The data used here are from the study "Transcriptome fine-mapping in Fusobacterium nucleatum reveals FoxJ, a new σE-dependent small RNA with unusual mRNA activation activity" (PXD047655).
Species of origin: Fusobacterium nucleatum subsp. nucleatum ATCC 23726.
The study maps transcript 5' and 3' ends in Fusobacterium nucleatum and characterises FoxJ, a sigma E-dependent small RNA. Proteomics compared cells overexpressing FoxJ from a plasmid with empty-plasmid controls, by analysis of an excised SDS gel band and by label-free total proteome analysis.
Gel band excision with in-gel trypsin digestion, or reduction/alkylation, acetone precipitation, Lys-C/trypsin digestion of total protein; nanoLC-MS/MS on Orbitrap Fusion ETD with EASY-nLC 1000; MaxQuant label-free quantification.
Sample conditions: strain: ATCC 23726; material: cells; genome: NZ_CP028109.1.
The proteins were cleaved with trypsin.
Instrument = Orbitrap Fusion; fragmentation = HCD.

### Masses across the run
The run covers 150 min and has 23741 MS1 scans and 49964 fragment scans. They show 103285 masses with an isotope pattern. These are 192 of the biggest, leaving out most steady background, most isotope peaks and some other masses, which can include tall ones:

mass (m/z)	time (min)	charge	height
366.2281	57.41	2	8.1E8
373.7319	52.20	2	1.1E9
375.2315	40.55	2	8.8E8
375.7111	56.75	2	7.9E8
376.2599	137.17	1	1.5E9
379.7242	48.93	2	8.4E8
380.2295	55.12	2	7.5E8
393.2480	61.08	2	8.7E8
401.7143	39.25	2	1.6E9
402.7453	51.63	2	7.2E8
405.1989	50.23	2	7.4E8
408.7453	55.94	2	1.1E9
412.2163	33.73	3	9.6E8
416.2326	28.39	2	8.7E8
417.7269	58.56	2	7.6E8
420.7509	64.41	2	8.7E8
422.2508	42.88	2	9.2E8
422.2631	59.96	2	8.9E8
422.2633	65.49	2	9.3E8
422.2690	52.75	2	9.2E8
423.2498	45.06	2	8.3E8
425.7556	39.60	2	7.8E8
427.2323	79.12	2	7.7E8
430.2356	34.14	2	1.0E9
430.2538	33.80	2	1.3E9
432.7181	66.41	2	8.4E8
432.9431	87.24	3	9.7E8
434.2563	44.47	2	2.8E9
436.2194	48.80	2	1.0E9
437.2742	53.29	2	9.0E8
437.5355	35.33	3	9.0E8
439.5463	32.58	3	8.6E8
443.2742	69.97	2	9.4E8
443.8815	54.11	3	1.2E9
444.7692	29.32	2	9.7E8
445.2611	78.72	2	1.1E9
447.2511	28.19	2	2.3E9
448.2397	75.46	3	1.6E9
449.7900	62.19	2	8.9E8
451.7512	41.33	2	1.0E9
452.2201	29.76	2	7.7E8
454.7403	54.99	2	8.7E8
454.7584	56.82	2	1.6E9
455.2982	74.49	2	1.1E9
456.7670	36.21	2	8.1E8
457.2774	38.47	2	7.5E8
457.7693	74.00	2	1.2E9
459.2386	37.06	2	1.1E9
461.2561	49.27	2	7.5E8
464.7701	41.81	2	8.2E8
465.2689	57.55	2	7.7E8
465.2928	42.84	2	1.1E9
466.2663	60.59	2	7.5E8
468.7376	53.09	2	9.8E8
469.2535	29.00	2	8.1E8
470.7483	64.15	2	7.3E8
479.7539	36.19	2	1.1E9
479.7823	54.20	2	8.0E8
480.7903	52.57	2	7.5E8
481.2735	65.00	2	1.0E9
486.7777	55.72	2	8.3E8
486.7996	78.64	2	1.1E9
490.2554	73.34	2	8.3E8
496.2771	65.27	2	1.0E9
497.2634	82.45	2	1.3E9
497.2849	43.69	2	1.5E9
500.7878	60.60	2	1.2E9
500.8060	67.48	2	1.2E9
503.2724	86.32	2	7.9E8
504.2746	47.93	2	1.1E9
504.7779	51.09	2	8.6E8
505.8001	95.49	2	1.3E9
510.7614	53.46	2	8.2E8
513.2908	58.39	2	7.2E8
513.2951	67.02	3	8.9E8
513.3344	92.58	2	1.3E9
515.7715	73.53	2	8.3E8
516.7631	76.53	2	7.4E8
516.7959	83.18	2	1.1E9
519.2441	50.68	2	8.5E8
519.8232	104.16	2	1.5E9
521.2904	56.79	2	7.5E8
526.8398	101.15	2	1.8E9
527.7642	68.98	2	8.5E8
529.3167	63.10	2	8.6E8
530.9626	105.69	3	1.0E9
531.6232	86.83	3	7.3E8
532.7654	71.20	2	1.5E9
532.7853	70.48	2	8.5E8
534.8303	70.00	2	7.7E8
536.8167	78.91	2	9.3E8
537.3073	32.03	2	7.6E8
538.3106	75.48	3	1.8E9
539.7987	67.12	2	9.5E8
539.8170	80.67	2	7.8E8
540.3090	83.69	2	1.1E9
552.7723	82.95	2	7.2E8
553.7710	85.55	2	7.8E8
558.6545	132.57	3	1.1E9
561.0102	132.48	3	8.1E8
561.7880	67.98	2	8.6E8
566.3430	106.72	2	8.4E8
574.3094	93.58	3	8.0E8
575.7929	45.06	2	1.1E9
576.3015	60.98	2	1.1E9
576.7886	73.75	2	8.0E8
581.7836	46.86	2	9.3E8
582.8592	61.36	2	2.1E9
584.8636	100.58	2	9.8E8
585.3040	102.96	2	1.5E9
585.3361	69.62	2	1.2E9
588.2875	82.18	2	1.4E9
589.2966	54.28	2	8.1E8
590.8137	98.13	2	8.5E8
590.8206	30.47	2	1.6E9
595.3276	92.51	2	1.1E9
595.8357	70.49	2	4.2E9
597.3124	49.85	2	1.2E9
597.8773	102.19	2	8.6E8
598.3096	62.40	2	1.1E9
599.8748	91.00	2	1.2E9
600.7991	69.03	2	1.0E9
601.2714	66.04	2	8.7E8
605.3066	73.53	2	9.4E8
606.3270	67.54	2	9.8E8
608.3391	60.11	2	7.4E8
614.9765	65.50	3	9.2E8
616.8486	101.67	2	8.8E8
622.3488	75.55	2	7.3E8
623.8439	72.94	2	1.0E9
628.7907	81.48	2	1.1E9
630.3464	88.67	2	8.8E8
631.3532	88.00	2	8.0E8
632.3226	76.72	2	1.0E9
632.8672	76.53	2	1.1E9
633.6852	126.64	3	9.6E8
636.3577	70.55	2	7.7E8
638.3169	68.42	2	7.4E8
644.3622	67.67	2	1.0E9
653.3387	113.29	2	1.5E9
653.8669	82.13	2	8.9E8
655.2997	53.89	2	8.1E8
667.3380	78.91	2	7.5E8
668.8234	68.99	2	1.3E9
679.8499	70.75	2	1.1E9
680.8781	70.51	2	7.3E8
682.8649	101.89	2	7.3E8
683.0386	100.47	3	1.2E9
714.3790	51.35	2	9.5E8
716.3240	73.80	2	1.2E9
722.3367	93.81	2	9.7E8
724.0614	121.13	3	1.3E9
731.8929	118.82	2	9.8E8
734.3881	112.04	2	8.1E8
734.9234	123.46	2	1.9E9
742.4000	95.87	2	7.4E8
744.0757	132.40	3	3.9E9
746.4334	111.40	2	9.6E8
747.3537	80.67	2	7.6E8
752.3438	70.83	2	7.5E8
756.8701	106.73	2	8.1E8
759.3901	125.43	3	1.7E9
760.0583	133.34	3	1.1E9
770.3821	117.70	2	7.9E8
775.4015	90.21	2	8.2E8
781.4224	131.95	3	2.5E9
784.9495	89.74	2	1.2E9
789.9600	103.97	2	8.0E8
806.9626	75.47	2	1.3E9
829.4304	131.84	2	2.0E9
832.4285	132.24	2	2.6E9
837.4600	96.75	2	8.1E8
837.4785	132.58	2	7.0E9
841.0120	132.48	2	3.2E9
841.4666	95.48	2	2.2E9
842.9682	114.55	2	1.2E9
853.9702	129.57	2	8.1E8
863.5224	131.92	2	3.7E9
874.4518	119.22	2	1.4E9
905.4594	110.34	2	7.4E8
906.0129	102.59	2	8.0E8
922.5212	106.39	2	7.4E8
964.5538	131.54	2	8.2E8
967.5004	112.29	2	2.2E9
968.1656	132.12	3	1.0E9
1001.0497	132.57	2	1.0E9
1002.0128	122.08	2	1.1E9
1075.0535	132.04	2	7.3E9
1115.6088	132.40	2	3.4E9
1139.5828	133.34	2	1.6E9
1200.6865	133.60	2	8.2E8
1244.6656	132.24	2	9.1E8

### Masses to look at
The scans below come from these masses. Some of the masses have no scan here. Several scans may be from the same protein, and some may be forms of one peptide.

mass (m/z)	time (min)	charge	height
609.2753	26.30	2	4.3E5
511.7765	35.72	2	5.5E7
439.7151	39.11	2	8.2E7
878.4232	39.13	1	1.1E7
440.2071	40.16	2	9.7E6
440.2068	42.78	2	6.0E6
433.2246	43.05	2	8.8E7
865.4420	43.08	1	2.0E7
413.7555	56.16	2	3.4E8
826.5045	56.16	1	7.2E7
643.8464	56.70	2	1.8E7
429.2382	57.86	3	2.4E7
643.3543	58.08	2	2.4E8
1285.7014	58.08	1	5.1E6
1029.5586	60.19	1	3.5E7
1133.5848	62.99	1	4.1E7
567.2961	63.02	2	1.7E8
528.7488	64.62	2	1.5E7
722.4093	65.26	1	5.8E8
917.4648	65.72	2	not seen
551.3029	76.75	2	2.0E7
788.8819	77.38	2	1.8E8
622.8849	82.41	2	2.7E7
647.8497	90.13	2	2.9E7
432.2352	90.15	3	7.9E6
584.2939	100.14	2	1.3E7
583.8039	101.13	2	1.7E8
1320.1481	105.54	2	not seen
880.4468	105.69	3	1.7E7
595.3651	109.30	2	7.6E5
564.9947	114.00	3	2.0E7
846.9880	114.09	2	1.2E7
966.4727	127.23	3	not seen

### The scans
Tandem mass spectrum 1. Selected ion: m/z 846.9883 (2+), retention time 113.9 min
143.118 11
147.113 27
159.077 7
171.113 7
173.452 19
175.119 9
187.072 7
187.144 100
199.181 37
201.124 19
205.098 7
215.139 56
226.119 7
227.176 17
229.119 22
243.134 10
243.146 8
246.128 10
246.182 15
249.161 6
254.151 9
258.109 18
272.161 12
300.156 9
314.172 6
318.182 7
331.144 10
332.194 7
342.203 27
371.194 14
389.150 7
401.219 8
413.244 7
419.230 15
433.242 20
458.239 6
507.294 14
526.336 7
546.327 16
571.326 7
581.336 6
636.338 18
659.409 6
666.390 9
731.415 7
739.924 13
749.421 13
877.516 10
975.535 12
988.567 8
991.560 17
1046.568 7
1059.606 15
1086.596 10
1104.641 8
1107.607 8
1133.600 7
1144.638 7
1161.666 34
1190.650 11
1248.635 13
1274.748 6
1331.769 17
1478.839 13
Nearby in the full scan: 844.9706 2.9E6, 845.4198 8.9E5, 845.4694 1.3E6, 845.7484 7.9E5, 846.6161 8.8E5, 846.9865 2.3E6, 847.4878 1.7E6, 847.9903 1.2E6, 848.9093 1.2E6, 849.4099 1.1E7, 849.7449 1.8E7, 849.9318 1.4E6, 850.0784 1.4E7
Putative peptide: TLFGLGLNKIENFVK - firm, 99%
Interpreted peaks: 147.113 (y1) | 246.182 (y2) | 507.294 (y4) | 636.338 (y5) | 749.421 (y6) | 877.516 (y7) | 991.560 (y8) | 1104.641 (y9) | 1161.666 (y10) | 581.336 (y10^2) | 1274.748 (y11) | 1331.769 (y12) | 666.390 (y12^2) | 1478.839 (y13) | 739.924 (y13^2) | 215.139 (b2) | 419.230 (b4) | 731.415 (y6-H2O) | 1144.638 (y10-NH3) | 401.219 (b4-H2O) | 571.326 (b6-H2O) | 187.144 (a2) | 143.118 (int(GL-CO)) | 171.113 (int(GL)) | 205.098 (int(FG)) | 243.134 (int(IE)) | 243.146 (int(NK)) | 318.182 (int(LFG))

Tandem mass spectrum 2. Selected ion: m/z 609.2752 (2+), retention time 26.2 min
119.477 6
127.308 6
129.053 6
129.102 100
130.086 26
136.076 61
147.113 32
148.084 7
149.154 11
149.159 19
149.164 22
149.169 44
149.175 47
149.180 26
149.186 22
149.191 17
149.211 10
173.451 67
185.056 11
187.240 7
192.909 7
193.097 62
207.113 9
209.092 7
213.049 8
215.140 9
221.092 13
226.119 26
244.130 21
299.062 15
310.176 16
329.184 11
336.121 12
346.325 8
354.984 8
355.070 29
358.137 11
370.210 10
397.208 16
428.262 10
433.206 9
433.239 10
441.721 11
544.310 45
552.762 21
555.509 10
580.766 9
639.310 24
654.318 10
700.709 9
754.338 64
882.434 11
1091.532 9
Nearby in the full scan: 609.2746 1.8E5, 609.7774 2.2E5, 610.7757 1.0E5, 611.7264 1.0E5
Putative peptide: GYDKDGNASYK - firm, 99%
Interpreted peaks: 147.113 (y1) | 310.176 (y2) | 397.208 (y3) | 639.310 (y6) | 754.338 (y7) | 882.434 (y8) | 441.721 (y8^2) | 580.766 (y10^2) | 221.092 (b2) | 336.121 (b3) | 129.102 (y1-H2O) | 130.086 (y1-NH3) | 433.206 (y8-NH3^2) | 193.097 (a2) | 358.137 (int(DGNA)) | 136.076 (immonium Y)

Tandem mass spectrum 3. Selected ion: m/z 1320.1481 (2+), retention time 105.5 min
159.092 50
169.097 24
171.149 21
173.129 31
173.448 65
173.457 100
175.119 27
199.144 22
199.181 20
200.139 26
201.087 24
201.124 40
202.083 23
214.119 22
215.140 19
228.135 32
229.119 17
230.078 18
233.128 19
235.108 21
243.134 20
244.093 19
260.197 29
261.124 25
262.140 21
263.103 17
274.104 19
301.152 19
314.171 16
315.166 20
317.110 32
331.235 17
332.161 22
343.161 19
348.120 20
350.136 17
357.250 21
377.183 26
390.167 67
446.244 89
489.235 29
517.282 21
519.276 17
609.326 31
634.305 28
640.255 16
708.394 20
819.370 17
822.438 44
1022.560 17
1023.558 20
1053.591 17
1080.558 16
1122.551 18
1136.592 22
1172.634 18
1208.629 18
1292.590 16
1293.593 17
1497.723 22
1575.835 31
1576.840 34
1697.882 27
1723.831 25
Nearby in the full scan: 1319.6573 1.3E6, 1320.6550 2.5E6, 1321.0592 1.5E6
Putative peptide: VSNIDSYYPEYVKLESEYQAIK picked at isotope +1 - tentative, 50%
Interpreted peaks: 260.197 (y2) | 331.235 (y3) | 1080.558 (y9) | 301.152 (b3) | 169.097 (b2-H2O)

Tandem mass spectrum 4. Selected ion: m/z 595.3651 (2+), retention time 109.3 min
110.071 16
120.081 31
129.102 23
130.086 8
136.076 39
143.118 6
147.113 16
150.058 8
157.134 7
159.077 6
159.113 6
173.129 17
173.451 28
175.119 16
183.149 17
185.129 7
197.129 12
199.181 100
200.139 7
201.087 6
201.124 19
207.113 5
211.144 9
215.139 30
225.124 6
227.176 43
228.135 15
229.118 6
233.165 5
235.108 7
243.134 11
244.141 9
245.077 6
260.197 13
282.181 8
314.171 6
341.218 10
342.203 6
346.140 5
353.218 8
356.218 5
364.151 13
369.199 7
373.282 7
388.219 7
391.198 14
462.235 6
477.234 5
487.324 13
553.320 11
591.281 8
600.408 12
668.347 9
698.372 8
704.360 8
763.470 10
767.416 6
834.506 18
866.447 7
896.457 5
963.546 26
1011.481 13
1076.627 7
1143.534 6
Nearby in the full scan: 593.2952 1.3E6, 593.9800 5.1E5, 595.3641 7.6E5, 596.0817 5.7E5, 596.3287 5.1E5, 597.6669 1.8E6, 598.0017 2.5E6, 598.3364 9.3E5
Putative peptide: ILEAYLNILK - firm, 99%
Interpreted peaks: 147.113 (y1) | 260.197 (y2) | 373.282 (y3) | 487.324 (y4) | 600.408 (y5) | 763.470 (y6) | 834.506 (y7) | 963.546 (y8) | 1076.627 (y9) | 227.176 (b2) | 356.218 (b3) | 129.102 (y1-H2O) | 130.086 (y1-NH3) | 199.181 (a2) | 314.171 (int(LEA)) | 341.218 (int(LNI)) | 346.140 (int(EAY-H2O)) | 364.151 (int(EAY)) | 391.198 (int(YLN)) | 462.235 (int(AYLN)) | 477.234 (int(LEAY)) | 136.076 (immonium Y)

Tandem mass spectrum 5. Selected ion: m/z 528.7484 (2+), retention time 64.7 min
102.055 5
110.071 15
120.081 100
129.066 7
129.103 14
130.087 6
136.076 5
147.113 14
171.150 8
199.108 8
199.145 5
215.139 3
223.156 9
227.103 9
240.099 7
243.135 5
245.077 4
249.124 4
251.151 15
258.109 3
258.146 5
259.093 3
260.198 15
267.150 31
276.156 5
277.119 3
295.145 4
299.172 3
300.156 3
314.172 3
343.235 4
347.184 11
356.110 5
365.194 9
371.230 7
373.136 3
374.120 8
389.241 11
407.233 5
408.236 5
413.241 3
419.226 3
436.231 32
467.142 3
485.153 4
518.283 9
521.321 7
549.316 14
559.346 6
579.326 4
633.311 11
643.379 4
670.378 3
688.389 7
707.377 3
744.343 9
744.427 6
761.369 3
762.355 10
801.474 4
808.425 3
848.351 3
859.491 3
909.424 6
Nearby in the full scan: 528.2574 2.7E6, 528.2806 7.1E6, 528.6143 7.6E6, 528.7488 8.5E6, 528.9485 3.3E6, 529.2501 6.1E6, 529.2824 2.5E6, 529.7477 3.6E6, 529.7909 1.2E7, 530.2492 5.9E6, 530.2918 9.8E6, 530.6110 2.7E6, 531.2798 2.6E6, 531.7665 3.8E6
Putative peptide: FFEN(+0.98)EELK - firm, 99%
Interpreted peaks: 147.113 (y1) | 260.198 (y2) | 389.241 (y3) | 518.283 (y4) | 633.311 (y5) | 762.355 (y6) | 909.424 (y7) | 295.145 (b2) | 129.103 (y1-H2O) | 130.087 (y1-NH3) | 371.230 (y3-H2O) | 744.343 (y6-H2O) | 267.150 (a2) | 215.139 (int(EL-CO)) | 243.135 (int(EL)) | 245.077 (int(EN(+0.98))) | 249.124 (int(FE-CO)) | 259.093 (int(EE)) | 277.119 (int(FE)) | 356.110 (int(EN(+0.98)E-H2O)) | 374.120 (int(EN(+0.98)E)) | 102.055 (immonium E) | 120.081 (immonium F)

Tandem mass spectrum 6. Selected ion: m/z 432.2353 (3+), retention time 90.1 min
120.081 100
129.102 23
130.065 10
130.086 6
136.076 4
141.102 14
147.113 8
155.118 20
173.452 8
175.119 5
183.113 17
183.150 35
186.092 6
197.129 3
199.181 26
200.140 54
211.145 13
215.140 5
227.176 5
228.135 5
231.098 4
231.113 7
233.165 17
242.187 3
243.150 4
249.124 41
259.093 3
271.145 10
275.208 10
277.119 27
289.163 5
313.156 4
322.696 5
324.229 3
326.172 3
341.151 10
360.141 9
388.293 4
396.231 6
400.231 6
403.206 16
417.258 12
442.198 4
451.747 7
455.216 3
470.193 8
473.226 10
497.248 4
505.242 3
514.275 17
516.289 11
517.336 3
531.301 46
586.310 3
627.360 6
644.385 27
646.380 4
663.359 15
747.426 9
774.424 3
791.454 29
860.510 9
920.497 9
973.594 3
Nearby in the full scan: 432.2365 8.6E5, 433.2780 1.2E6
Putative peptide: NIFEFINNRK - firm, 99%
Interpreted peaks: 147.113 (y1) | 417.258 (y3) | 531.301 (y4) | 644.385 (y5) | 322.696 (y5^2) | 791.454 (y6) | 396.231 (y6^2) | 920.497 (y7) | 228.135 (b2) | 129.102 (y1-H2O) | 130.086 (y1-NH3) | 400.231 (y3-NH3) | 514.275 (y4-NH3) | 627.360 (y5-NH3) | 774.424 (y6-NH3) | 451.747 (y7-H2O^2) | 200.140 (a2) | 249.124 (int(FE-CO)) | 277.119 (int(FE)) | 120.081 (immonium F)
Likely also present: ILPILTEEIKK (3+), giving 227.176 (b2) | 275.208 (y2) | 324.229 (b3) | 388.293 (y3) | 517.336 (y4) | 646.380 (y5) | 747.426 (y6) | 860.510 (y7) | 973.594 (y8)

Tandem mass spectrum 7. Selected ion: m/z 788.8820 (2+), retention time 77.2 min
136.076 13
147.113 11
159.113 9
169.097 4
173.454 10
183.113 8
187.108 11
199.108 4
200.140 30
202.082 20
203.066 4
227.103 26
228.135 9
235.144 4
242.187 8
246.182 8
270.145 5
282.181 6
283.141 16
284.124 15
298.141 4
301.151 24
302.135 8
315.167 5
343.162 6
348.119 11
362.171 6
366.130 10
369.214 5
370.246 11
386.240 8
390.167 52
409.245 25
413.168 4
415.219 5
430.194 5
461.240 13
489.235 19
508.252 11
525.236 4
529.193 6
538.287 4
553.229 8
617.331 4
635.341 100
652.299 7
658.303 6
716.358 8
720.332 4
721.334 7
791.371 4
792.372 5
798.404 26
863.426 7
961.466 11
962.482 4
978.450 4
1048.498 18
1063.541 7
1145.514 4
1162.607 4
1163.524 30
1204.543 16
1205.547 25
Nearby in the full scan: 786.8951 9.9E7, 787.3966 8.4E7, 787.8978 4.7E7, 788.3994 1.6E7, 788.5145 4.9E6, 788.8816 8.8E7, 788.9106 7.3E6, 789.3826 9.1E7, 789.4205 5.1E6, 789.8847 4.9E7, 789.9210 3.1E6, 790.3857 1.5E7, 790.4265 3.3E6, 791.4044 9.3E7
Putative peptide: VSNIDSYYPEYVK - firm, 99%
Interpreted peaks: 147.113 (y1) | 246.182 (y2) | 409.245 (y3) | 538.287 (y4) | 635.341 (y5) | 798.404 (y6) | 961.466 (y7) | 1048.498 (y8) | 1163.524 (y9) | 187.108 (b2) | 301.151 (b3) | 617.331 (y5-H2O) | 1145.514 (y9-H2O) | 169.097 (b2-H2O) | 283.141 (b3-H2O) | 284.124 (b3-NH3) | 159.113 (a2) | 199.108 (int(PE-CO)) | 200.140 (int(NI-CO)) | 202.082 (int(SN)) | 203.066 (int(DS)) | 227.103 (int(PE)) | 228.135 (int(NI)) | 315.167 (int(SNI)) | 343.162 (int(NID)) | 348.119 (int(DSY-H2O)) | 366.130 (int(DSY)) | 390.167 (int(YPE)) | 430.194 (int(SNID)) | 489.235 (int(PEYV)) | 529.193 (int(DSYY)) | 553.229 (int(YYPE)) | 136.076 (immonium Y)

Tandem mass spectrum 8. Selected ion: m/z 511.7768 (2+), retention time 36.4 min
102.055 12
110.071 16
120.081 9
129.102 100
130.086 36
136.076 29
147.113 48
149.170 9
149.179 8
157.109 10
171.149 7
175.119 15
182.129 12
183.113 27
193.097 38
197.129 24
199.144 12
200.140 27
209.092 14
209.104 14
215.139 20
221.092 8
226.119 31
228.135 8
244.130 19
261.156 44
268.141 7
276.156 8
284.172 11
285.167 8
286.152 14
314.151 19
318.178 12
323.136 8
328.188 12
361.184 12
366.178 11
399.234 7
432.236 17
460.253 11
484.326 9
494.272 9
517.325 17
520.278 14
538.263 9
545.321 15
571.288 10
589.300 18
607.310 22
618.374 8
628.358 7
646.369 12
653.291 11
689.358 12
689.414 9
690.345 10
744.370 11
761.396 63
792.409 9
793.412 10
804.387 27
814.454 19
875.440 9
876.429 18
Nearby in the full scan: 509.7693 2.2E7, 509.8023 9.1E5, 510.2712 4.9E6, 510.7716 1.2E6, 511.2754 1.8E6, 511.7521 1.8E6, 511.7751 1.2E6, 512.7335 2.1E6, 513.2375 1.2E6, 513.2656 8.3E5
Putative peptide: RQFLTDNK picked at isotope +1 - firm, 99%
Interpreted peaks: 147.113 (y1) | 261.156 (y2) | 285.167 (b2) | 432.236 (b3) | 545.321 (b4) | 646.369 (b5) | 761.396 (b6) | 875.440 (b7) | 129.102 (y1-H2O) | 130.086 (y1-NH3) | 244.130 (y2-NH3) | 268.141 (b2-NH3) | 628.358 (b5-H2O) | 744.370 (b6-NH3) | 517.325 (a4) | 618.374 (a5) | 120.081 (immonium F)

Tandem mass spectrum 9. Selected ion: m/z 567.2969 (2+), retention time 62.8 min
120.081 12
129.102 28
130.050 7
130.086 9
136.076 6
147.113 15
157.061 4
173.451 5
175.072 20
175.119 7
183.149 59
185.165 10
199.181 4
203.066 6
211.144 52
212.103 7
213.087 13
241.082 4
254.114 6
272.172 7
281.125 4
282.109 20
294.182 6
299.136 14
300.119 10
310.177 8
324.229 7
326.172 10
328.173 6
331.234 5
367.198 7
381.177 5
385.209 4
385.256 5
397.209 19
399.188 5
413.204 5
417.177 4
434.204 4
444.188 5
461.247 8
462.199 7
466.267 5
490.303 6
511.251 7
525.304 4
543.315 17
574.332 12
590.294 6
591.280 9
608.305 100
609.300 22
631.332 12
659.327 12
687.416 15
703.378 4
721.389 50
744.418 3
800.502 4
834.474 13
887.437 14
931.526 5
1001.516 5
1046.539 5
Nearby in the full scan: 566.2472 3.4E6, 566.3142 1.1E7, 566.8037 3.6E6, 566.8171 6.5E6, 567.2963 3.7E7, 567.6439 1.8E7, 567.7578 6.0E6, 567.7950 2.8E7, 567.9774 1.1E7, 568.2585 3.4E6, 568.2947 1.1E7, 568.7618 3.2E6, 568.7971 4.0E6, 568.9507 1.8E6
Putative peptide: DSPIIPNSYK - firm, 99%
Interpreted peaks: 147.113 (y1) | 310.177 (y2) | 397.209 (y3) | 511.251 (y4) | 608.305 (y5) | 721.389 (y6) | 834.474 (y7) | 931.526 (y8) | 466.267 (y8^2) | 203.066 (b2) | 300.119 (b3) | 413.204 (b4) | 129.102 (y1-H2O) | 130.086 (y1-NH3) | 590.294 (y5-H2O) | 591.280 (y5-NH3) | 703.378 (y6-H2O) | 282.109 (b3-H2O) | 175.072 (a2) | 385.209 (a4) | 183.149 (int(PI-CO)) | 211.144 (int(PI)) | 212.103 (int(PN)) | 281.125 (int(PNS-H2O)) | 299.136 (int(PNS)) | 324.229 (int(PII)) | 462.199 (int(PNSY)) | 136.076 (immonium Y)

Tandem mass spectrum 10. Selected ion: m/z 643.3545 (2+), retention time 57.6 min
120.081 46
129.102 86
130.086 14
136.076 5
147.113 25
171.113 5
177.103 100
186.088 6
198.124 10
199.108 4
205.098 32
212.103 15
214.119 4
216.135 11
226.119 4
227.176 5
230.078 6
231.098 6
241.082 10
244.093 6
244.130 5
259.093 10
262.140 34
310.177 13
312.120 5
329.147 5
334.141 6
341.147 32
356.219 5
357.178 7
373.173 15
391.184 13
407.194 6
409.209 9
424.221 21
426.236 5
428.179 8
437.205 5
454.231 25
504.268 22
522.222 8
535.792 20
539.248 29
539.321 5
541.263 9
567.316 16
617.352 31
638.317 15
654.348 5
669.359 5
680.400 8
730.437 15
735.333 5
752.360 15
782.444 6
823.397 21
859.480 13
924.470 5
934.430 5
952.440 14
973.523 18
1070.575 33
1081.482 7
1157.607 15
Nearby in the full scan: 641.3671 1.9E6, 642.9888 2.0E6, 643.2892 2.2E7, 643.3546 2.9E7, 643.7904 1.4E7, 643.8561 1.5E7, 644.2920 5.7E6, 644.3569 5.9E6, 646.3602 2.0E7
Putative peptide: KSPNEILLEDK - firm, 99%
Interpreted peaks: 147.113 (y1) | 262.140 (y2) | 391.184 (y3) | 504.268 (y4) | 617.352 (y5) | 730.437 (y6) | 859.480 (y7) | 973.523 (y8) | 1070.575 (y9) | 535.792 (y9^2) | 1157.607 (y10) | 216.135 (b2) | 669.359 (b6) | 782.444 (b7) | 129.102 (y1-H2O) | 130.086 (y1-NH3) | 244.130 (y2-H2O) | 373.173 (y3-H2O) | 198.124 (b2-H2O) | 199.108 (b2-NH3) | 539.248 (b5-NH3) | 341.147 (int(PNE)) | 356.219 (int(EIL)) | 357.178 (int(NEI)) | 428.179 (int(SPNE)) | 454.231 (int(PNEI)) | 567.316 (int(PNEIL)) | 680.400 (int(PNEILL))
Likely also present: GFEEANVDNYK (2+), giving 205.098 (b2) | 310.177 (y2) | 334.141 (b3) | 424.221 (y3) | 638.317 (y5) | 752.360 (y6) | 823.397 (y7) | 952.440 (y8) | 1081.482 (y9)

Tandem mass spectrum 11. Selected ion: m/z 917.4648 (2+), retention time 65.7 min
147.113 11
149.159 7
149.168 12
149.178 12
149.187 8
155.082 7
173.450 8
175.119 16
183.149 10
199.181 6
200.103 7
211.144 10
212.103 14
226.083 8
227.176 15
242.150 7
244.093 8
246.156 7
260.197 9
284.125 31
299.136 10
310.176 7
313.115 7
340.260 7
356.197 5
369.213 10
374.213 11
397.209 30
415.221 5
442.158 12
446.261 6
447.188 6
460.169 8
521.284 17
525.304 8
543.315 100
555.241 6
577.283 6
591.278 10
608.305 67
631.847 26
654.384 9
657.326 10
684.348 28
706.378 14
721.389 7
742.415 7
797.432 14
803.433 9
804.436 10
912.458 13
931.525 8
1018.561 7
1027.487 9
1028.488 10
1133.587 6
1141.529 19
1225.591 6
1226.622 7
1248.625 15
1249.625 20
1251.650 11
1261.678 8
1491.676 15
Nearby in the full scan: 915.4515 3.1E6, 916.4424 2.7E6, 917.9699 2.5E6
Against scan 9, the neutral mass is about 700.34 Da heavier. The peaks in common include scan 9's y1, y2, y3, y5, y6 and y8.
Putative peptide: ENSEIKDSPIIPNSYK - firm, 99%
Interpreted peaks: 147.113 (y1) | 310.176 (y2) | 397.209 (y3) | 608.305 (y5) | 721.389 (y6) | 931.525 (y8) | 1018.561 (y9) | 1133.587 (y10) | 1261.678 (y11) | 244.093 (b2) | 460.169 (b4) | 1226.622 (b11) | 591.278 (y5-NH3) | 226.083 (b2-H2O) | 313.115 (b3-H2O) | 442.158 (b4-H2O) | 555.241 (b5-H2O) | 299.136 (int(PNS))

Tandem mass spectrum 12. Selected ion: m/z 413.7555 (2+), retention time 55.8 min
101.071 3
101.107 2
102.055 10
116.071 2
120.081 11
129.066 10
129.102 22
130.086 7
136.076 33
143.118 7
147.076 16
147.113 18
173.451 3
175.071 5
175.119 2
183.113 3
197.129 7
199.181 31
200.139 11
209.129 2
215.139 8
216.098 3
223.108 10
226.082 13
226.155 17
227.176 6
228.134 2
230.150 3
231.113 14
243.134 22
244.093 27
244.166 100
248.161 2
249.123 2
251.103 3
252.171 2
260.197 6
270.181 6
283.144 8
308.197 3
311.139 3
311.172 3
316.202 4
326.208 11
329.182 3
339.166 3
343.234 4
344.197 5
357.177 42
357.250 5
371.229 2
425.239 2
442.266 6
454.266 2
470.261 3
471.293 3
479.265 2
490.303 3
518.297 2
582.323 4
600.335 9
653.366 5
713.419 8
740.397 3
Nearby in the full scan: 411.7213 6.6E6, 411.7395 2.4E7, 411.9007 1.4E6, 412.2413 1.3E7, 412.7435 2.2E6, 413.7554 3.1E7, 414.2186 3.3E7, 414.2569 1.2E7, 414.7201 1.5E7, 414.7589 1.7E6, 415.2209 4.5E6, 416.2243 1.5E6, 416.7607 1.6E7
Putative peptide: ILENIPK - firm, 99%
Interpreted peaks: 147.113 (y1) | 244.166 (y2) | 357.250 (y3) | 471.293 (y4) | 600.335 (y5) | 713.419 (y6) | 227.176 (b2) | 470.261 (b4) | 129.102 (y1-H2O) | 130.086 (y1-NH3) | 226.155 (y2-H2O) | 454.266 (y4-NH3) | 582.323 (y5-H2O) | 199.181 (a2) | 442.266 (a4) | 339.166 (int(LEN-H2O)) | 357.177 (int(LEN)) | 101.107 (immonium K) | 102.055 (immonium E)

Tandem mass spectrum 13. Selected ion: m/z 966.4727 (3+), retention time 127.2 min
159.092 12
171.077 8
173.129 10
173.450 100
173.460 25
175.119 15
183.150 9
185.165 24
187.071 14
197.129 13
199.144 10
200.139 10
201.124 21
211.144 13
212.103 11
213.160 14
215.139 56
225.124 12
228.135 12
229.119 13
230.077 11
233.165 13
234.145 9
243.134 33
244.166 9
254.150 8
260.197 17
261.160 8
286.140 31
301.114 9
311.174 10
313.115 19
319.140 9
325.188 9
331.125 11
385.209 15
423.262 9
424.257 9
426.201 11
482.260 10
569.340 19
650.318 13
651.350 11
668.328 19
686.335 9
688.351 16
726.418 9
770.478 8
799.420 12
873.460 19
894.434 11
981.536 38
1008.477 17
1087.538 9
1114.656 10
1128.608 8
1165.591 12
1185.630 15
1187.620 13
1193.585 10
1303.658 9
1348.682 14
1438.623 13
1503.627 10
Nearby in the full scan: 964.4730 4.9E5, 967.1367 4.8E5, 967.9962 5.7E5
Putative peptide: ELIDNTIVGEVVITDMM(+15.99)NNENNYLK - tentative, 50%; or ELIDNTIVGEVVITDM(+15.99)MNNENNYLK - tentative, 40%
Interpreted peaks (best match): 260.197 (y2) | 423.262 (y3) | 651.350 (y5) | 894.434 (y7) | 1008.477 (y8) | 243.134 (b2) | 686.335 (b6) | 799.420 (b7) | 1438.623 (y12-CH4SO) | 225.124 (b2-H2O) | 668.328 (b6-H2O) | 215.139 (a2) | 286.140 (int(VGE)) | 313.115 (int(DNT-H2O)) | 331.125 (int(DNT)) | 385.209 (int(VGEV))

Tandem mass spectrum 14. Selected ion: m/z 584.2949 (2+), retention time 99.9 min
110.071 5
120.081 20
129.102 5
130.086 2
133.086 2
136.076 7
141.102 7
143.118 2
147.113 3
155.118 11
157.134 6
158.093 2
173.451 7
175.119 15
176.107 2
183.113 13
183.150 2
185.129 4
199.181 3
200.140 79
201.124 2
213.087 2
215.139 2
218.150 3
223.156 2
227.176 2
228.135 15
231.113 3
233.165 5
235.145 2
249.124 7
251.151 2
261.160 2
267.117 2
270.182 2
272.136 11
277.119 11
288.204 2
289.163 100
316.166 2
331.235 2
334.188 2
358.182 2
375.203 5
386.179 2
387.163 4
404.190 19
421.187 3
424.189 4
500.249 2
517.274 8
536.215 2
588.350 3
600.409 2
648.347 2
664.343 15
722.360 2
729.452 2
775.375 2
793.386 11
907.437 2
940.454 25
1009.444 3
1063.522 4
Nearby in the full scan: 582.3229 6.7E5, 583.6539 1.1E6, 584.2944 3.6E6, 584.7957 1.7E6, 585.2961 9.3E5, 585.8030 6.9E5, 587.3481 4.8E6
Relative to scan 6, this peptide measures about 127.11 Da lighter. Shared peaks include scan 6's b2. Shifted by that mass: that scan's y4 to 404.190 (y3 here), y5 to 517.274 (y4 here), y6 to 664.343 (y5 here), y7 to 793.386 (y6 here).
Putative peptide: NIFEFIN(+0.98)NR - firm, 98%
Interpreted peaks: 175.119 (y1) | 289.163 (y2) | 404.190 (y3) | 517.274 (y4) | 664.343 (y5) | 793.386 (y6) | 940.454 (y7) | 228.135 (b2) | 375.203 (b3) | 158.093 (y1-NH3) | 272.136 (y2-NH3) | 386.179 (y3-H2O) | 387.163 (y3-NH3) | 500.249 (y4-NH3) | 775.375 (y6-H2O) | 200.140 (a2) | 233.165 (int(IF-CO)) | 249.124 (int(FE-CO)) | 261.160 (int(IF)) | 277.119 (int(FE)) | 424.189 (int(FEF)) | 120.081 (immonium F)

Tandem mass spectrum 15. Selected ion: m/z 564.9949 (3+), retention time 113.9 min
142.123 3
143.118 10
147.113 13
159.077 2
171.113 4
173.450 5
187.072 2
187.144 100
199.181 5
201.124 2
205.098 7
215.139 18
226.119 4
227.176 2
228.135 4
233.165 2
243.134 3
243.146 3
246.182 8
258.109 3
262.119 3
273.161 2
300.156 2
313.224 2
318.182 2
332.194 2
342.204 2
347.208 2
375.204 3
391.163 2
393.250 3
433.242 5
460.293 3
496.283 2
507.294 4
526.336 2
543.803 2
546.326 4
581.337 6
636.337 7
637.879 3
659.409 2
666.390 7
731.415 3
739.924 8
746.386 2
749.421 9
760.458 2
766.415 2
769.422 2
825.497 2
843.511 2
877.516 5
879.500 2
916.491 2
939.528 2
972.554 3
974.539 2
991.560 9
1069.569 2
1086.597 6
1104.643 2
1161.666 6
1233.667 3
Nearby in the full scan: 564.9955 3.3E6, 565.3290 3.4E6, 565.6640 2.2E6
Same neutral mass as scan 1, at another charge and at about the same time. The peaks in common include scan 1's y6, y7, y8, y9, y10, y10^2, y12^2 and y13^2.
Putative peptide: TLFGLGLNKIENFVK - firm, 99%
Interpreted peaks: 147.113 (y1) | 246.182 (y2) | 393.250 (y3) | 507.294 (y4) | 636.337 (y5) | 749.421 (y6) | 877.516 (y7) | 991.560 (y8) | 496.283 (y8^2) | 1104.643 (y9) | 1161.666 (y10) | 581.337 (y10^2) | 637.879 (y11^2) | 666.390 (y12^2) | 739.924 (y13^2) | 215.139 (b2) | 731.415 (y6-H2O) | 974.539 (y8-NH3) | 187.144 (a2) | 143.118 (int(GL-CO)) | 171.113 (int(GL)) | 205.098 (int(FG)) | 228.135 (int(LN)) | 243.134 (int(IE)) | 243.146 (int(NK)) | 262.119 (int(NF)) | 318.182 (int(LFG)) | 375.204 (int(FGLG)) | 391.163 (int(ENF))

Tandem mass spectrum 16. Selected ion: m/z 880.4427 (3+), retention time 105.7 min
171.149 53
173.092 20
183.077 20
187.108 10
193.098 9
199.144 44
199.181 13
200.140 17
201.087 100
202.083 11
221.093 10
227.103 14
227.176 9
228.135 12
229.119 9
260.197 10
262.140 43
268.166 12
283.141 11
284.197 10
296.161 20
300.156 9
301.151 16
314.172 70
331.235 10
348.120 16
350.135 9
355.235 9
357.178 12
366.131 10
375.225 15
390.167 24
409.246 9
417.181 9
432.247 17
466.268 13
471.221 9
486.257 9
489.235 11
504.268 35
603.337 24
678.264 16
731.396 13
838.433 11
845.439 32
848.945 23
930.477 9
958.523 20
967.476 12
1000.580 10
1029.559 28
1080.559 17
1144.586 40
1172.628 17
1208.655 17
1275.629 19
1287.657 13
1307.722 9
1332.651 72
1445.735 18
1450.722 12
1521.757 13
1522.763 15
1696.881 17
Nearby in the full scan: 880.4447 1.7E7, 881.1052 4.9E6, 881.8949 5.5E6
Putative peptide: VSNIDSYYPEYVKLESEYQAIK picked at isotope +1 - good, 90%
Interpreted peaks: 260.197 (y2) | 331.235 (y3) | 838.433 (y7) | 967.476 (y8) | 1080.559 (y9) | 1208.655 (y10) | 1307.722 (y11) | 1696.881 (y14) | 848.945 (y14^2) | 930.477 (y15^2) | 187.108 (b2) | 301.151 (b3) | 283.141 (b3-H2O)

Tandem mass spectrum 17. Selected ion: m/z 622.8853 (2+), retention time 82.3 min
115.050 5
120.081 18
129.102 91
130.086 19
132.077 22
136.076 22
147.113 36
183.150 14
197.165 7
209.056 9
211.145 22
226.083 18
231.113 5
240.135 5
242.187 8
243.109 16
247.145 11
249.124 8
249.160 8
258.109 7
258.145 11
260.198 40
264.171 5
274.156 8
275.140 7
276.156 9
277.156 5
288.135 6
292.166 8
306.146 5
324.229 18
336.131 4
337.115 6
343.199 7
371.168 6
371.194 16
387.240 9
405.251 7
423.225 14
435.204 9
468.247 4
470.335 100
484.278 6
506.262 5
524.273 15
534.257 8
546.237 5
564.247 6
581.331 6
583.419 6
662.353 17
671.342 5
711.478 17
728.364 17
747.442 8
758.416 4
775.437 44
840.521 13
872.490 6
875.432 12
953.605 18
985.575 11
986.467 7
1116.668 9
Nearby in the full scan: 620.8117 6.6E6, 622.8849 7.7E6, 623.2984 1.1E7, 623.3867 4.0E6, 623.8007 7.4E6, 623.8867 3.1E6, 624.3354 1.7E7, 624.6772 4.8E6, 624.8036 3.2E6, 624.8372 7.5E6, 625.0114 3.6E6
Putative peptide: KYLEGAIPILK - firm, 99%
Interpreted peaks: 147.113 (y1) | 260.198 (y2) | 470.335 (y4) | 583.419 (y5) | 711.478 (y7) | 840.521 (y8) | 953.605 (y9) | 1116.668 (y10) | 292.166 (b2) | 405.251 (b3) | 662.353 (b6) | 775.437 (b7) | 872.490 (b8) | 985.575 (b9) | 129.102 (y1-H2O) | 130.086 (y1-NH3) | 242.187 (y2-H2O) | 274.156 (b2-H2O) | 275.140 (b2-NH3) | 387.240 (b3-H2O) | 758.416 (b7-NH3) | 264.171 (a2) | 747.442 (a7) | 183.150 (int(IP-CO)) | 211.145 (int(IP)) | 249.160 (int(YL-CO)) | 258.109 (int(EGA)) | 277.156 (int(YL)) | 324.229 (int(IPI)) | 371.194 (int(LEGA)) | 136.076 (immonium Y)
Likely also present: NQQFGFTFEK (2+), giving 243.109 (b2) | 276.156 (y2) | 371.168 (b3) | 423.225 (y3) | 524.273 (y4) | 671.342 (y5) | 728.364 (y6) | 875.432 (y7)

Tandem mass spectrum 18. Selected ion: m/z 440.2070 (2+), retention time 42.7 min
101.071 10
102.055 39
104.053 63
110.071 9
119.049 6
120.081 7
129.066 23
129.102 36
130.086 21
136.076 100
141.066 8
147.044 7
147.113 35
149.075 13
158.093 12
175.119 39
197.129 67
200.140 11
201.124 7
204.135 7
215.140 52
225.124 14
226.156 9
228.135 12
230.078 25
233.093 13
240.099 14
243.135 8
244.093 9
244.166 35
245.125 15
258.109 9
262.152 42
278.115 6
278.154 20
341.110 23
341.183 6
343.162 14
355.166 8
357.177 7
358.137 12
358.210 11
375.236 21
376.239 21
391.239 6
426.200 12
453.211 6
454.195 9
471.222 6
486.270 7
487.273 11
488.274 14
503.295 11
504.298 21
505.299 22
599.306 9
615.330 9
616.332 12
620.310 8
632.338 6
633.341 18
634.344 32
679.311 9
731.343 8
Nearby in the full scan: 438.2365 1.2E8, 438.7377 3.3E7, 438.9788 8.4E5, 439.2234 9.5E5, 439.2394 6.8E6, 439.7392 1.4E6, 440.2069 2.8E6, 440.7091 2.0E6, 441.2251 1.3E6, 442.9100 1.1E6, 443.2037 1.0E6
Putative peptide: MQN(+0.98)NLMK - speculative, 35%; or MQNN(+0.98)LMK - speculative, 30%
Interpreted peaks (best match): 147.113 (y1) | 278.154 (y2) | 391.239 (y3) | 620.310 (y5) | 129.102 (y1-H2O) | 130.086 (y1-NH3) | 487.273 (y4-H2O) | 731.343 (y6-NH3) | 101.071 (immonium Q) | 104.053 (immonium M)

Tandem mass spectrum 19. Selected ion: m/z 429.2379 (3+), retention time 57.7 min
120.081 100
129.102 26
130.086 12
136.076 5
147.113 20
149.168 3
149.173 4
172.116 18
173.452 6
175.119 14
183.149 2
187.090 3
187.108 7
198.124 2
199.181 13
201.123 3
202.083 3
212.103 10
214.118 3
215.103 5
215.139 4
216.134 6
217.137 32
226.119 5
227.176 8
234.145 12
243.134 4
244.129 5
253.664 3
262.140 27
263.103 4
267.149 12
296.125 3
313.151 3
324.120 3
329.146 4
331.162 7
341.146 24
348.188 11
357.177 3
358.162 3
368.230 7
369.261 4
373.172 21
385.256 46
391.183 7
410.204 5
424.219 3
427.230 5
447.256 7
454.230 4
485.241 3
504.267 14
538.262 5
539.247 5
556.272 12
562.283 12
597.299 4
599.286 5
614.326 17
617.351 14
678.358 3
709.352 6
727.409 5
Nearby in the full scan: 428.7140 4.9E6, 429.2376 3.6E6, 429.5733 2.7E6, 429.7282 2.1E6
Same neutral mass as scan 10, in a different charge state and at about the same time. Recurring here: scan 10's b2, y1, y2, y3, y4 and y5.
Putative peptide: KSPNEILLEDK - firm, 99%
Interpreted peaks: 147.113 (y1) | 262.140 (y2) | 391.183 (y3) | 504.267 (y4) | 617.351 (y5) | 216.134 (b2) | 427.230 (b4) | 214.118 (b4^2) | 556.272 (b5) | 129.102 (y1-H2O) | 130.086 (y1-NH3) | 244.129 (y2-H2O) | 373.172 (y3-H2O) | 187.090 (y3-H2O^2) | 198.124 (b2-H2O) | 410.204 (b4-NH3) | 538.262 (b5-H2O) | 539.247 (b5-NH3) | 341.146 (int(PNE)) | 357.177 (int(NEI)) | 358.162 (int(LED)) | 454.230 (int(PNEI))
Likely also present: FFDVNSK (2+), giving 234.145 (y2) | 348.188 (y3) | 447.256 (y4) | 562.283 (y5) | 709.352 (y6)

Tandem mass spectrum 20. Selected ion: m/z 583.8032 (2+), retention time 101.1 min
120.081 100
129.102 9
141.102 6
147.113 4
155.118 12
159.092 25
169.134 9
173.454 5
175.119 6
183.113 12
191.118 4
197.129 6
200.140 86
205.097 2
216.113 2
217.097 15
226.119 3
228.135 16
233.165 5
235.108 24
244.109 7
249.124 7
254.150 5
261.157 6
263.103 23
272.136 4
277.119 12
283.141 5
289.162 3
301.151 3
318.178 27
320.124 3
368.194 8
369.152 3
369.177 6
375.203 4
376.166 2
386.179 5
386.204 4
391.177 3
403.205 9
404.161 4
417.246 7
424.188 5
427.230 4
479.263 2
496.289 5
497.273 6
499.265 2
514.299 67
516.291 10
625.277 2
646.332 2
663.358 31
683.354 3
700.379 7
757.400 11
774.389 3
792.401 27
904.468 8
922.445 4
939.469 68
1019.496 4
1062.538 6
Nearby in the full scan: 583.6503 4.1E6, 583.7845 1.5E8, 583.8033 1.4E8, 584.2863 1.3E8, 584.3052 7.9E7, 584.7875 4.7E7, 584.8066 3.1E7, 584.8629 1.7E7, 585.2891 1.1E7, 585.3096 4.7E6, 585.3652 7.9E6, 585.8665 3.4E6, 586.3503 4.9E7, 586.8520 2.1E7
Compared with scan 14, the neutral mass is about 0.98 Da lighter. Recurring here: scan 14's b2, b3, y1 and y2. Moved by the same mass: that scan's y3 to 403.205, y4 to 516.291, y5 to 663.358, y6 to 792.401, y7 to 939.469.
Putative peptide: NIFEFINNR - firm, 99%
Interpreted peaks: 175.119 (y1) | 289.162 (y2) | 403.205 (y3) | 516.291 (y4) | 663.358 (y5) | 792.401 (y6) | 939.469 (y7) | 228.135 (b2) | 375.203 (b3) | 272.136 (y2-NH3) | 386.179 (y3-NH3) | 499.265 (y4-NH3) | 646.332 (y5-NH3) | 774.389 (y6-H2O) | 922.445 (y7-NH3) | 200.140 (a2) | 249.124 (int(FE-CO)) | 277.119 (int(FE)) | 424.188 (int(FEF)) | 120.081 (immonium F)
Likely also present: FDFGWPVGNK (2+), giving 147.113 (y1) | 261.157 (y2) | 263.103 (b2) | 318.178 (y3) | 417.246 (y4) | 514.299 (y5) | 700.379 (y6) | 757.400 (y7) | 904.468 (y8) | 1019.496 (y9)

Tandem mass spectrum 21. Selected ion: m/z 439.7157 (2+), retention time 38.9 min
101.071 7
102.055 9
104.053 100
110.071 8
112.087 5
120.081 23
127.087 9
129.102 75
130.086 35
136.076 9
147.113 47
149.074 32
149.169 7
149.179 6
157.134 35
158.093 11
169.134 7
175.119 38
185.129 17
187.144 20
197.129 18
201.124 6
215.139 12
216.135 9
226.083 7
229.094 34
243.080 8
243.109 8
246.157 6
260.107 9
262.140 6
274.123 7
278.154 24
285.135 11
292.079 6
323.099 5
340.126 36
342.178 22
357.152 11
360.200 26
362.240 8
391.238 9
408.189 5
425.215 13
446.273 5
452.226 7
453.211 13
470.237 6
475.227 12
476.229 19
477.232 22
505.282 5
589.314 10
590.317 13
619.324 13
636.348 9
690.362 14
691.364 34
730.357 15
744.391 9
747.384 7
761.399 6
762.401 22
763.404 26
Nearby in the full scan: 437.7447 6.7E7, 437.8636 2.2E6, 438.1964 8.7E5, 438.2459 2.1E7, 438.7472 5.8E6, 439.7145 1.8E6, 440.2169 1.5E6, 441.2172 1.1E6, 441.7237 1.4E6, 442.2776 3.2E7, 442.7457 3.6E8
Putative peptide: MQNNLMK - firm, 99%
Interpreted peaks: 147.113 (y1) | 278.154 (y2) | 391.238 (y3) | 505.282 (y4) | 619.324 (y5) | 747.384 (y6) | 260.107 (b2) | 129.102 (y1-H2O) | 130.086 (y1-NH3) | 730.357 (y6-NH3) | 243.080 (b2-NH3) | 342.178 (int(NNL)) | 357.152 (int(QNN)) | 470.237 (int(QNNL)) | 101.071 (immonium Q) | 104.053 (immonium M)

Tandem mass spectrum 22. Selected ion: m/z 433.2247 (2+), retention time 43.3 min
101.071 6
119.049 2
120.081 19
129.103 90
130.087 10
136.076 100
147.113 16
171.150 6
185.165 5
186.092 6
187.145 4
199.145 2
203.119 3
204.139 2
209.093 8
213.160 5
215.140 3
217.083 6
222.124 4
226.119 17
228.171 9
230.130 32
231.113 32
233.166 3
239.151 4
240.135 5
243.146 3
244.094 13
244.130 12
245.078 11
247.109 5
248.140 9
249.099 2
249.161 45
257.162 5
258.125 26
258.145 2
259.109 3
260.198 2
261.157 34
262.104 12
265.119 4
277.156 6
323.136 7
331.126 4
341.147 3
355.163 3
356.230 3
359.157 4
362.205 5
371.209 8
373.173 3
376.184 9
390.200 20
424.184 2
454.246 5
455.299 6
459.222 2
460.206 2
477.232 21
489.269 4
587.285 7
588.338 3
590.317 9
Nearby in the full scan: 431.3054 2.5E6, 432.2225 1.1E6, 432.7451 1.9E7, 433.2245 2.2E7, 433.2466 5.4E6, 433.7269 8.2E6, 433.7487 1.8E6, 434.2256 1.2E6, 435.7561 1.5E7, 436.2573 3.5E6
Putative peptide: QFLTDNK - firm, 99%
Interpreted peaks: 147.113 (y1) | 261.157 (y2) | 376.184 (y3) | 477.232 (y4) | 590.317 (y5) | 129.103 (y1-H2O) | 130.087 (y1-NH3) | 243.146 (y2-H2O) | 244.130 (y2-NH3) | 359.157 (y3-NH3) | 459.222 (y4-H2O) | 460.206 (y4-NH3) | 258.125 (b2-H2O) | 259.109 (b2-NH3) | 371.209 (b3-H2O) | 587.285 (b5-H2O) | 101.071 (a1) | 248.140 (a2) | 331.126 (int(TDN)) | 120.081 (immonium F)

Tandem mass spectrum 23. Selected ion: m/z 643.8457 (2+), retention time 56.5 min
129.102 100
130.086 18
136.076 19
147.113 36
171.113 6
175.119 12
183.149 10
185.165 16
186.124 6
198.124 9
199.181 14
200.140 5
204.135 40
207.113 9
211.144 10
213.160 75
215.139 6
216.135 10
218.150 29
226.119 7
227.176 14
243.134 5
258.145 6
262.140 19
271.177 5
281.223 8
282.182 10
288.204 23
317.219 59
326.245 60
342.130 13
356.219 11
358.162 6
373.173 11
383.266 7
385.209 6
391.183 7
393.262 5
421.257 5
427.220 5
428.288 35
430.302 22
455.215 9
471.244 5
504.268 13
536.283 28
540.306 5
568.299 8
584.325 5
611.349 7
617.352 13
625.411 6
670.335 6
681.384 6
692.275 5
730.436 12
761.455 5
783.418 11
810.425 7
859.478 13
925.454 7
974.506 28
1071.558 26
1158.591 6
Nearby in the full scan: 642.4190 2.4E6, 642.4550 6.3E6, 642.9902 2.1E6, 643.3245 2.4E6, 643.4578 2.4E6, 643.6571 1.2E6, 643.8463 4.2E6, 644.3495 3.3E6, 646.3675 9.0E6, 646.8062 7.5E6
Relative to scan 10, this peptide measures about 0.98 Da heavier. The peaks in common include scan 10's b2, y1, y2, y3, y4, y5, y6 and y7. Moved by the same mass, divided by the ion's charge: scan 10's y8 to 974.506, y9 to 1071.558, y9^2 to 536.283, y10 to 1158.591.
Putative peptide: KSPN(+0.98)EILLEDK - firm, 99%
Interpreted peaks: 147.113 (y1) | 262.140 (y2) | 391.183 (y3) | 504.268 (y4) | 617.352 (y5) | 730.436 (y6) | 859.478 (y7) | 974.506 (y8) | 1071.558 (y9) | 536.283 (y9^2) | 1158.591 (y10) | 216.135 (b2) | 129.102 (y1-H2O) | 130.086 (y1-NH3) | 373.173 (y3-H2O) | 198.124 (b2-H2O) | 342.130 (int(PN(+0.98)E)) | 356.219 (int(EIL)) | 358.162 (int(N(+0.98)EI)) | 455.215 (int(PN(+0.98)EI)) | 471.244 (int(N(+0.98)EIL)) | 568.299 (int(PN(+0.98)EIL)) | 681.384 (int(PN(+0.98)EILL))

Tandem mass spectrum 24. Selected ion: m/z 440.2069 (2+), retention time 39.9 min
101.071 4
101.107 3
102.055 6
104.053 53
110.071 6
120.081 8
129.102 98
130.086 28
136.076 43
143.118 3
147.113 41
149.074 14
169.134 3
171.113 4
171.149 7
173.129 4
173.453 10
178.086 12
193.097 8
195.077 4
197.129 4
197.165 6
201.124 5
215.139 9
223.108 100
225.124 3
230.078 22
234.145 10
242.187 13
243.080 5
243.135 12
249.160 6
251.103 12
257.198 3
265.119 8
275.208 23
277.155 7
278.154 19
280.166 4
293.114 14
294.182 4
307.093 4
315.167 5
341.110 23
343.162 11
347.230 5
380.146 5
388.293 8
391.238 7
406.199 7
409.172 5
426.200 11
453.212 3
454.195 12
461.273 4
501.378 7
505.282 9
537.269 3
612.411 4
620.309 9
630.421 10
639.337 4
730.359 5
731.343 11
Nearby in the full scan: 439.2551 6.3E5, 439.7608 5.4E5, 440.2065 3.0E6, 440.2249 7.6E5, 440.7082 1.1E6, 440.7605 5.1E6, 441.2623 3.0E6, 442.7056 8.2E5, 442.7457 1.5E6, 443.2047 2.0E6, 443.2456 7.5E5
Compared with scan 21, the neutral mass is about 0.98 Da heavier. The peaks in common include scan 21's y1, y2, y3 and y4. Shifted by that mass: scan 21's y5 to 620.309.
Putative peptide: MQN(+0.98)NLMK - good, 95%
Interpreted peaks: 147.113 (y1) | 278.154 (y2) | 391.238 (y3) | 505.282 (y4) | 620.309 (y5) | 129.102 (y1-H2O) | 130.086 (y1-NH3) | 731.343 (y6-NH3) | 243.080 (b2-NH3) | 343.162 (int(N(+0.98)NL)) | 101.071 (immonium Q) | 101.107 (immonium K) | 104.053 (immonium M)

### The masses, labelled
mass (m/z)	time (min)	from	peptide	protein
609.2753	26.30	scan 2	GYDKDGNASYK	Polysaccharide chain length determinant N-terminal domain-containing protein (D5RFH6)
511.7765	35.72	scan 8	RQFLTDNK picked at isotope +1	Polysaccharide chain length determinant N-terminal domain-containing protein (D5RFH6)
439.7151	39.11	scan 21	MQNNLMK	Polysaccharide chain length determinant N-terminal domain-containing protein (D5RFH6)
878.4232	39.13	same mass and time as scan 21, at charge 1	MQNNLMK	Polysaccharide chain length determinant N-terminal domain-containing protein (D5RFH6)
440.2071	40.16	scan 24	MQN(+0.98)NLMK	Polysaccharide chain length determinant N-terminal domain-containing protein (D5RFH6)
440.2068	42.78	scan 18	MQN(+0.98)NLMK (only a guess)	Polysaccharide chain length determinant N-terminal domain-containing protein (D5RFH6), if the peptide is right
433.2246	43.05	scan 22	QFLTDNK	Polysaccharide chain length determinant N-terminal domain-containing protein (D5RFH6)
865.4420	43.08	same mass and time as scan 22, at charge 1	QFLTDNK	Polysaccharide chain length determinant N-terminal domain-containing protein (D5RFH6)
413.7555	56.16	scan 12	ILENIPK	Polysaccharide chain length determinant N-terminal domain-containing protein (D5RFH6)
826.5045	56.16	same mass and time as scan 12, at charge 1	ILENIPK	Polysaccharide chain length determinant N-terminal domain-containing protein (D5RFH6)
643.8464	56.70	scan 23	KSPN(+0.98)EILLEDK	Polysaccharide chain length determinant N-terminal domain-containing protein (D5RFH6)
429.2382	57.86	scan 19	KSPNEILLEDK	Polysaccharide chain length determinant N-terminal domain-containing protein (D5RFH6)
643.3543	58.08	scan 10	KSPNEILLEDK	Polysaccharide chain length determinant N-terminal domain-containing protein (D5RFH6)
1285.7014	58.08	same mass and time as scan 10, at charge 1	KSPNEILLEDK	Polysaccharide chain length determinant N-terminal domain-containing protein (D5RFH6)
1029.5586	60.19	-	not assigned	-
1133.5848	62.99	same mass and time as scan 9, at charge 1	DSPIIPNSYK	Polysaccharide chain length determinant N-terminal domain-containing protein (D5RFH6)
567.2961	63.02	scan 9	DSPIIPNSYK	Polysaccharide chain length determinant N-terminal domain-containing protein (D5RFH6)
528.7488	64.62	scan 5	FFEN(+0.98)EELK	Polysaccharide chain length determinant N-terminal domain-containing protein (D5RFH6)
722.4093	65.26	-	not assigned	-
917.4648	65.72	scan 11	ENSEIKDSPIIPNSYK	Polysaccharide chain length determinant N-terminal domain-containing protein (D5RFH6)
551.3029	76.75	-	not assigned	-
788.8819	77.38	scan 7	VSNIDSYYPEYVK	Polysaccharide chain length determinant N-terminal domain-containing protein (D5RFH6)
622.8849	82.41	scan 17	KYLEGAIPILK	Polysaccharide chain length determinant N-terminal domain-containing protein (D5RFH6)
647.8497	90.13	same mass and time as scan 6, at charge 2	NIFEFINNRK	Polysaccharide chain length determinant N-terminal domain-containing protein (D5RFH6)
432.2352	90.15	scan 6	NIFEFINNRK	Polysaccharide chain length determinant N-terminal domain-containing protein (D5RFH6)
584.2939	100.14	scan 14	NIFEFIN(+0.98)NR	Polysaccharide chain length determinant N-terminal domain-containing protein (D5RFH6)
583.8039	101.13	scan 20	NIFEFINNR	Polysaccharide chain length determinant N-terminal domain-containing protein (D5RFH6)
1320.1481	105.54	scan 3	VSNIDSYYPEYVKLESEYQAIK picked at isotope +1 (only a guess)	Polysaccharide chain length determinant N-terminal domain-containing protein (D5RFH6), if the peptide is right
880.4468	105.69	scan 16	VSNIDSYYPEYVKLESEYQAIK picked at isotope +1	Polysaccharide chain length determinant N-terminal domain-containing protein (D5RFH6)
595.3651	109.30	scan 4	ILEAYLNILK	Polysaccharide chain length determinant N-terminal domain-containing protein (D5RFH6)
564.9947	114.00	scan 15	TLFGLGLNKIENFVK	Polysaccharide chain length determinant N-terminal domain-containing protein (D5RFH6)
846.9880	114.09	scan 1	TLFGLGLNKIENFVK	Polysaccharide chain length determinant N-terminal domain-containing protein (D5RFH6)
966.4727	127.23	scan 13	ELIDNTIVGEVVITDMM(+15.99)NNENNYLK (site uncertain)	Polysaccharide chain length determinant N-terminal domain-containing protein (D5RFH6)

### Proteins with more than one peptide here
- Scans 1, 2, 4, 5, 6, 7, 8, 9, 10, 11, 12, 13, 14, 15, 16, 17, 19, 20, 21, 22, 23 and 24: 17 peptides of Polysaccharide chain length determinant N-terminal domain-containing protein (HMPREF0397_1961, D5RFH6). These scans cover residues 1-7, 87-97, 102-109, 127-141, 143-158, 166-186, 192-212, 214-238 and 245-281 of its 330 residues. Scans 3 and 18 may belong here too.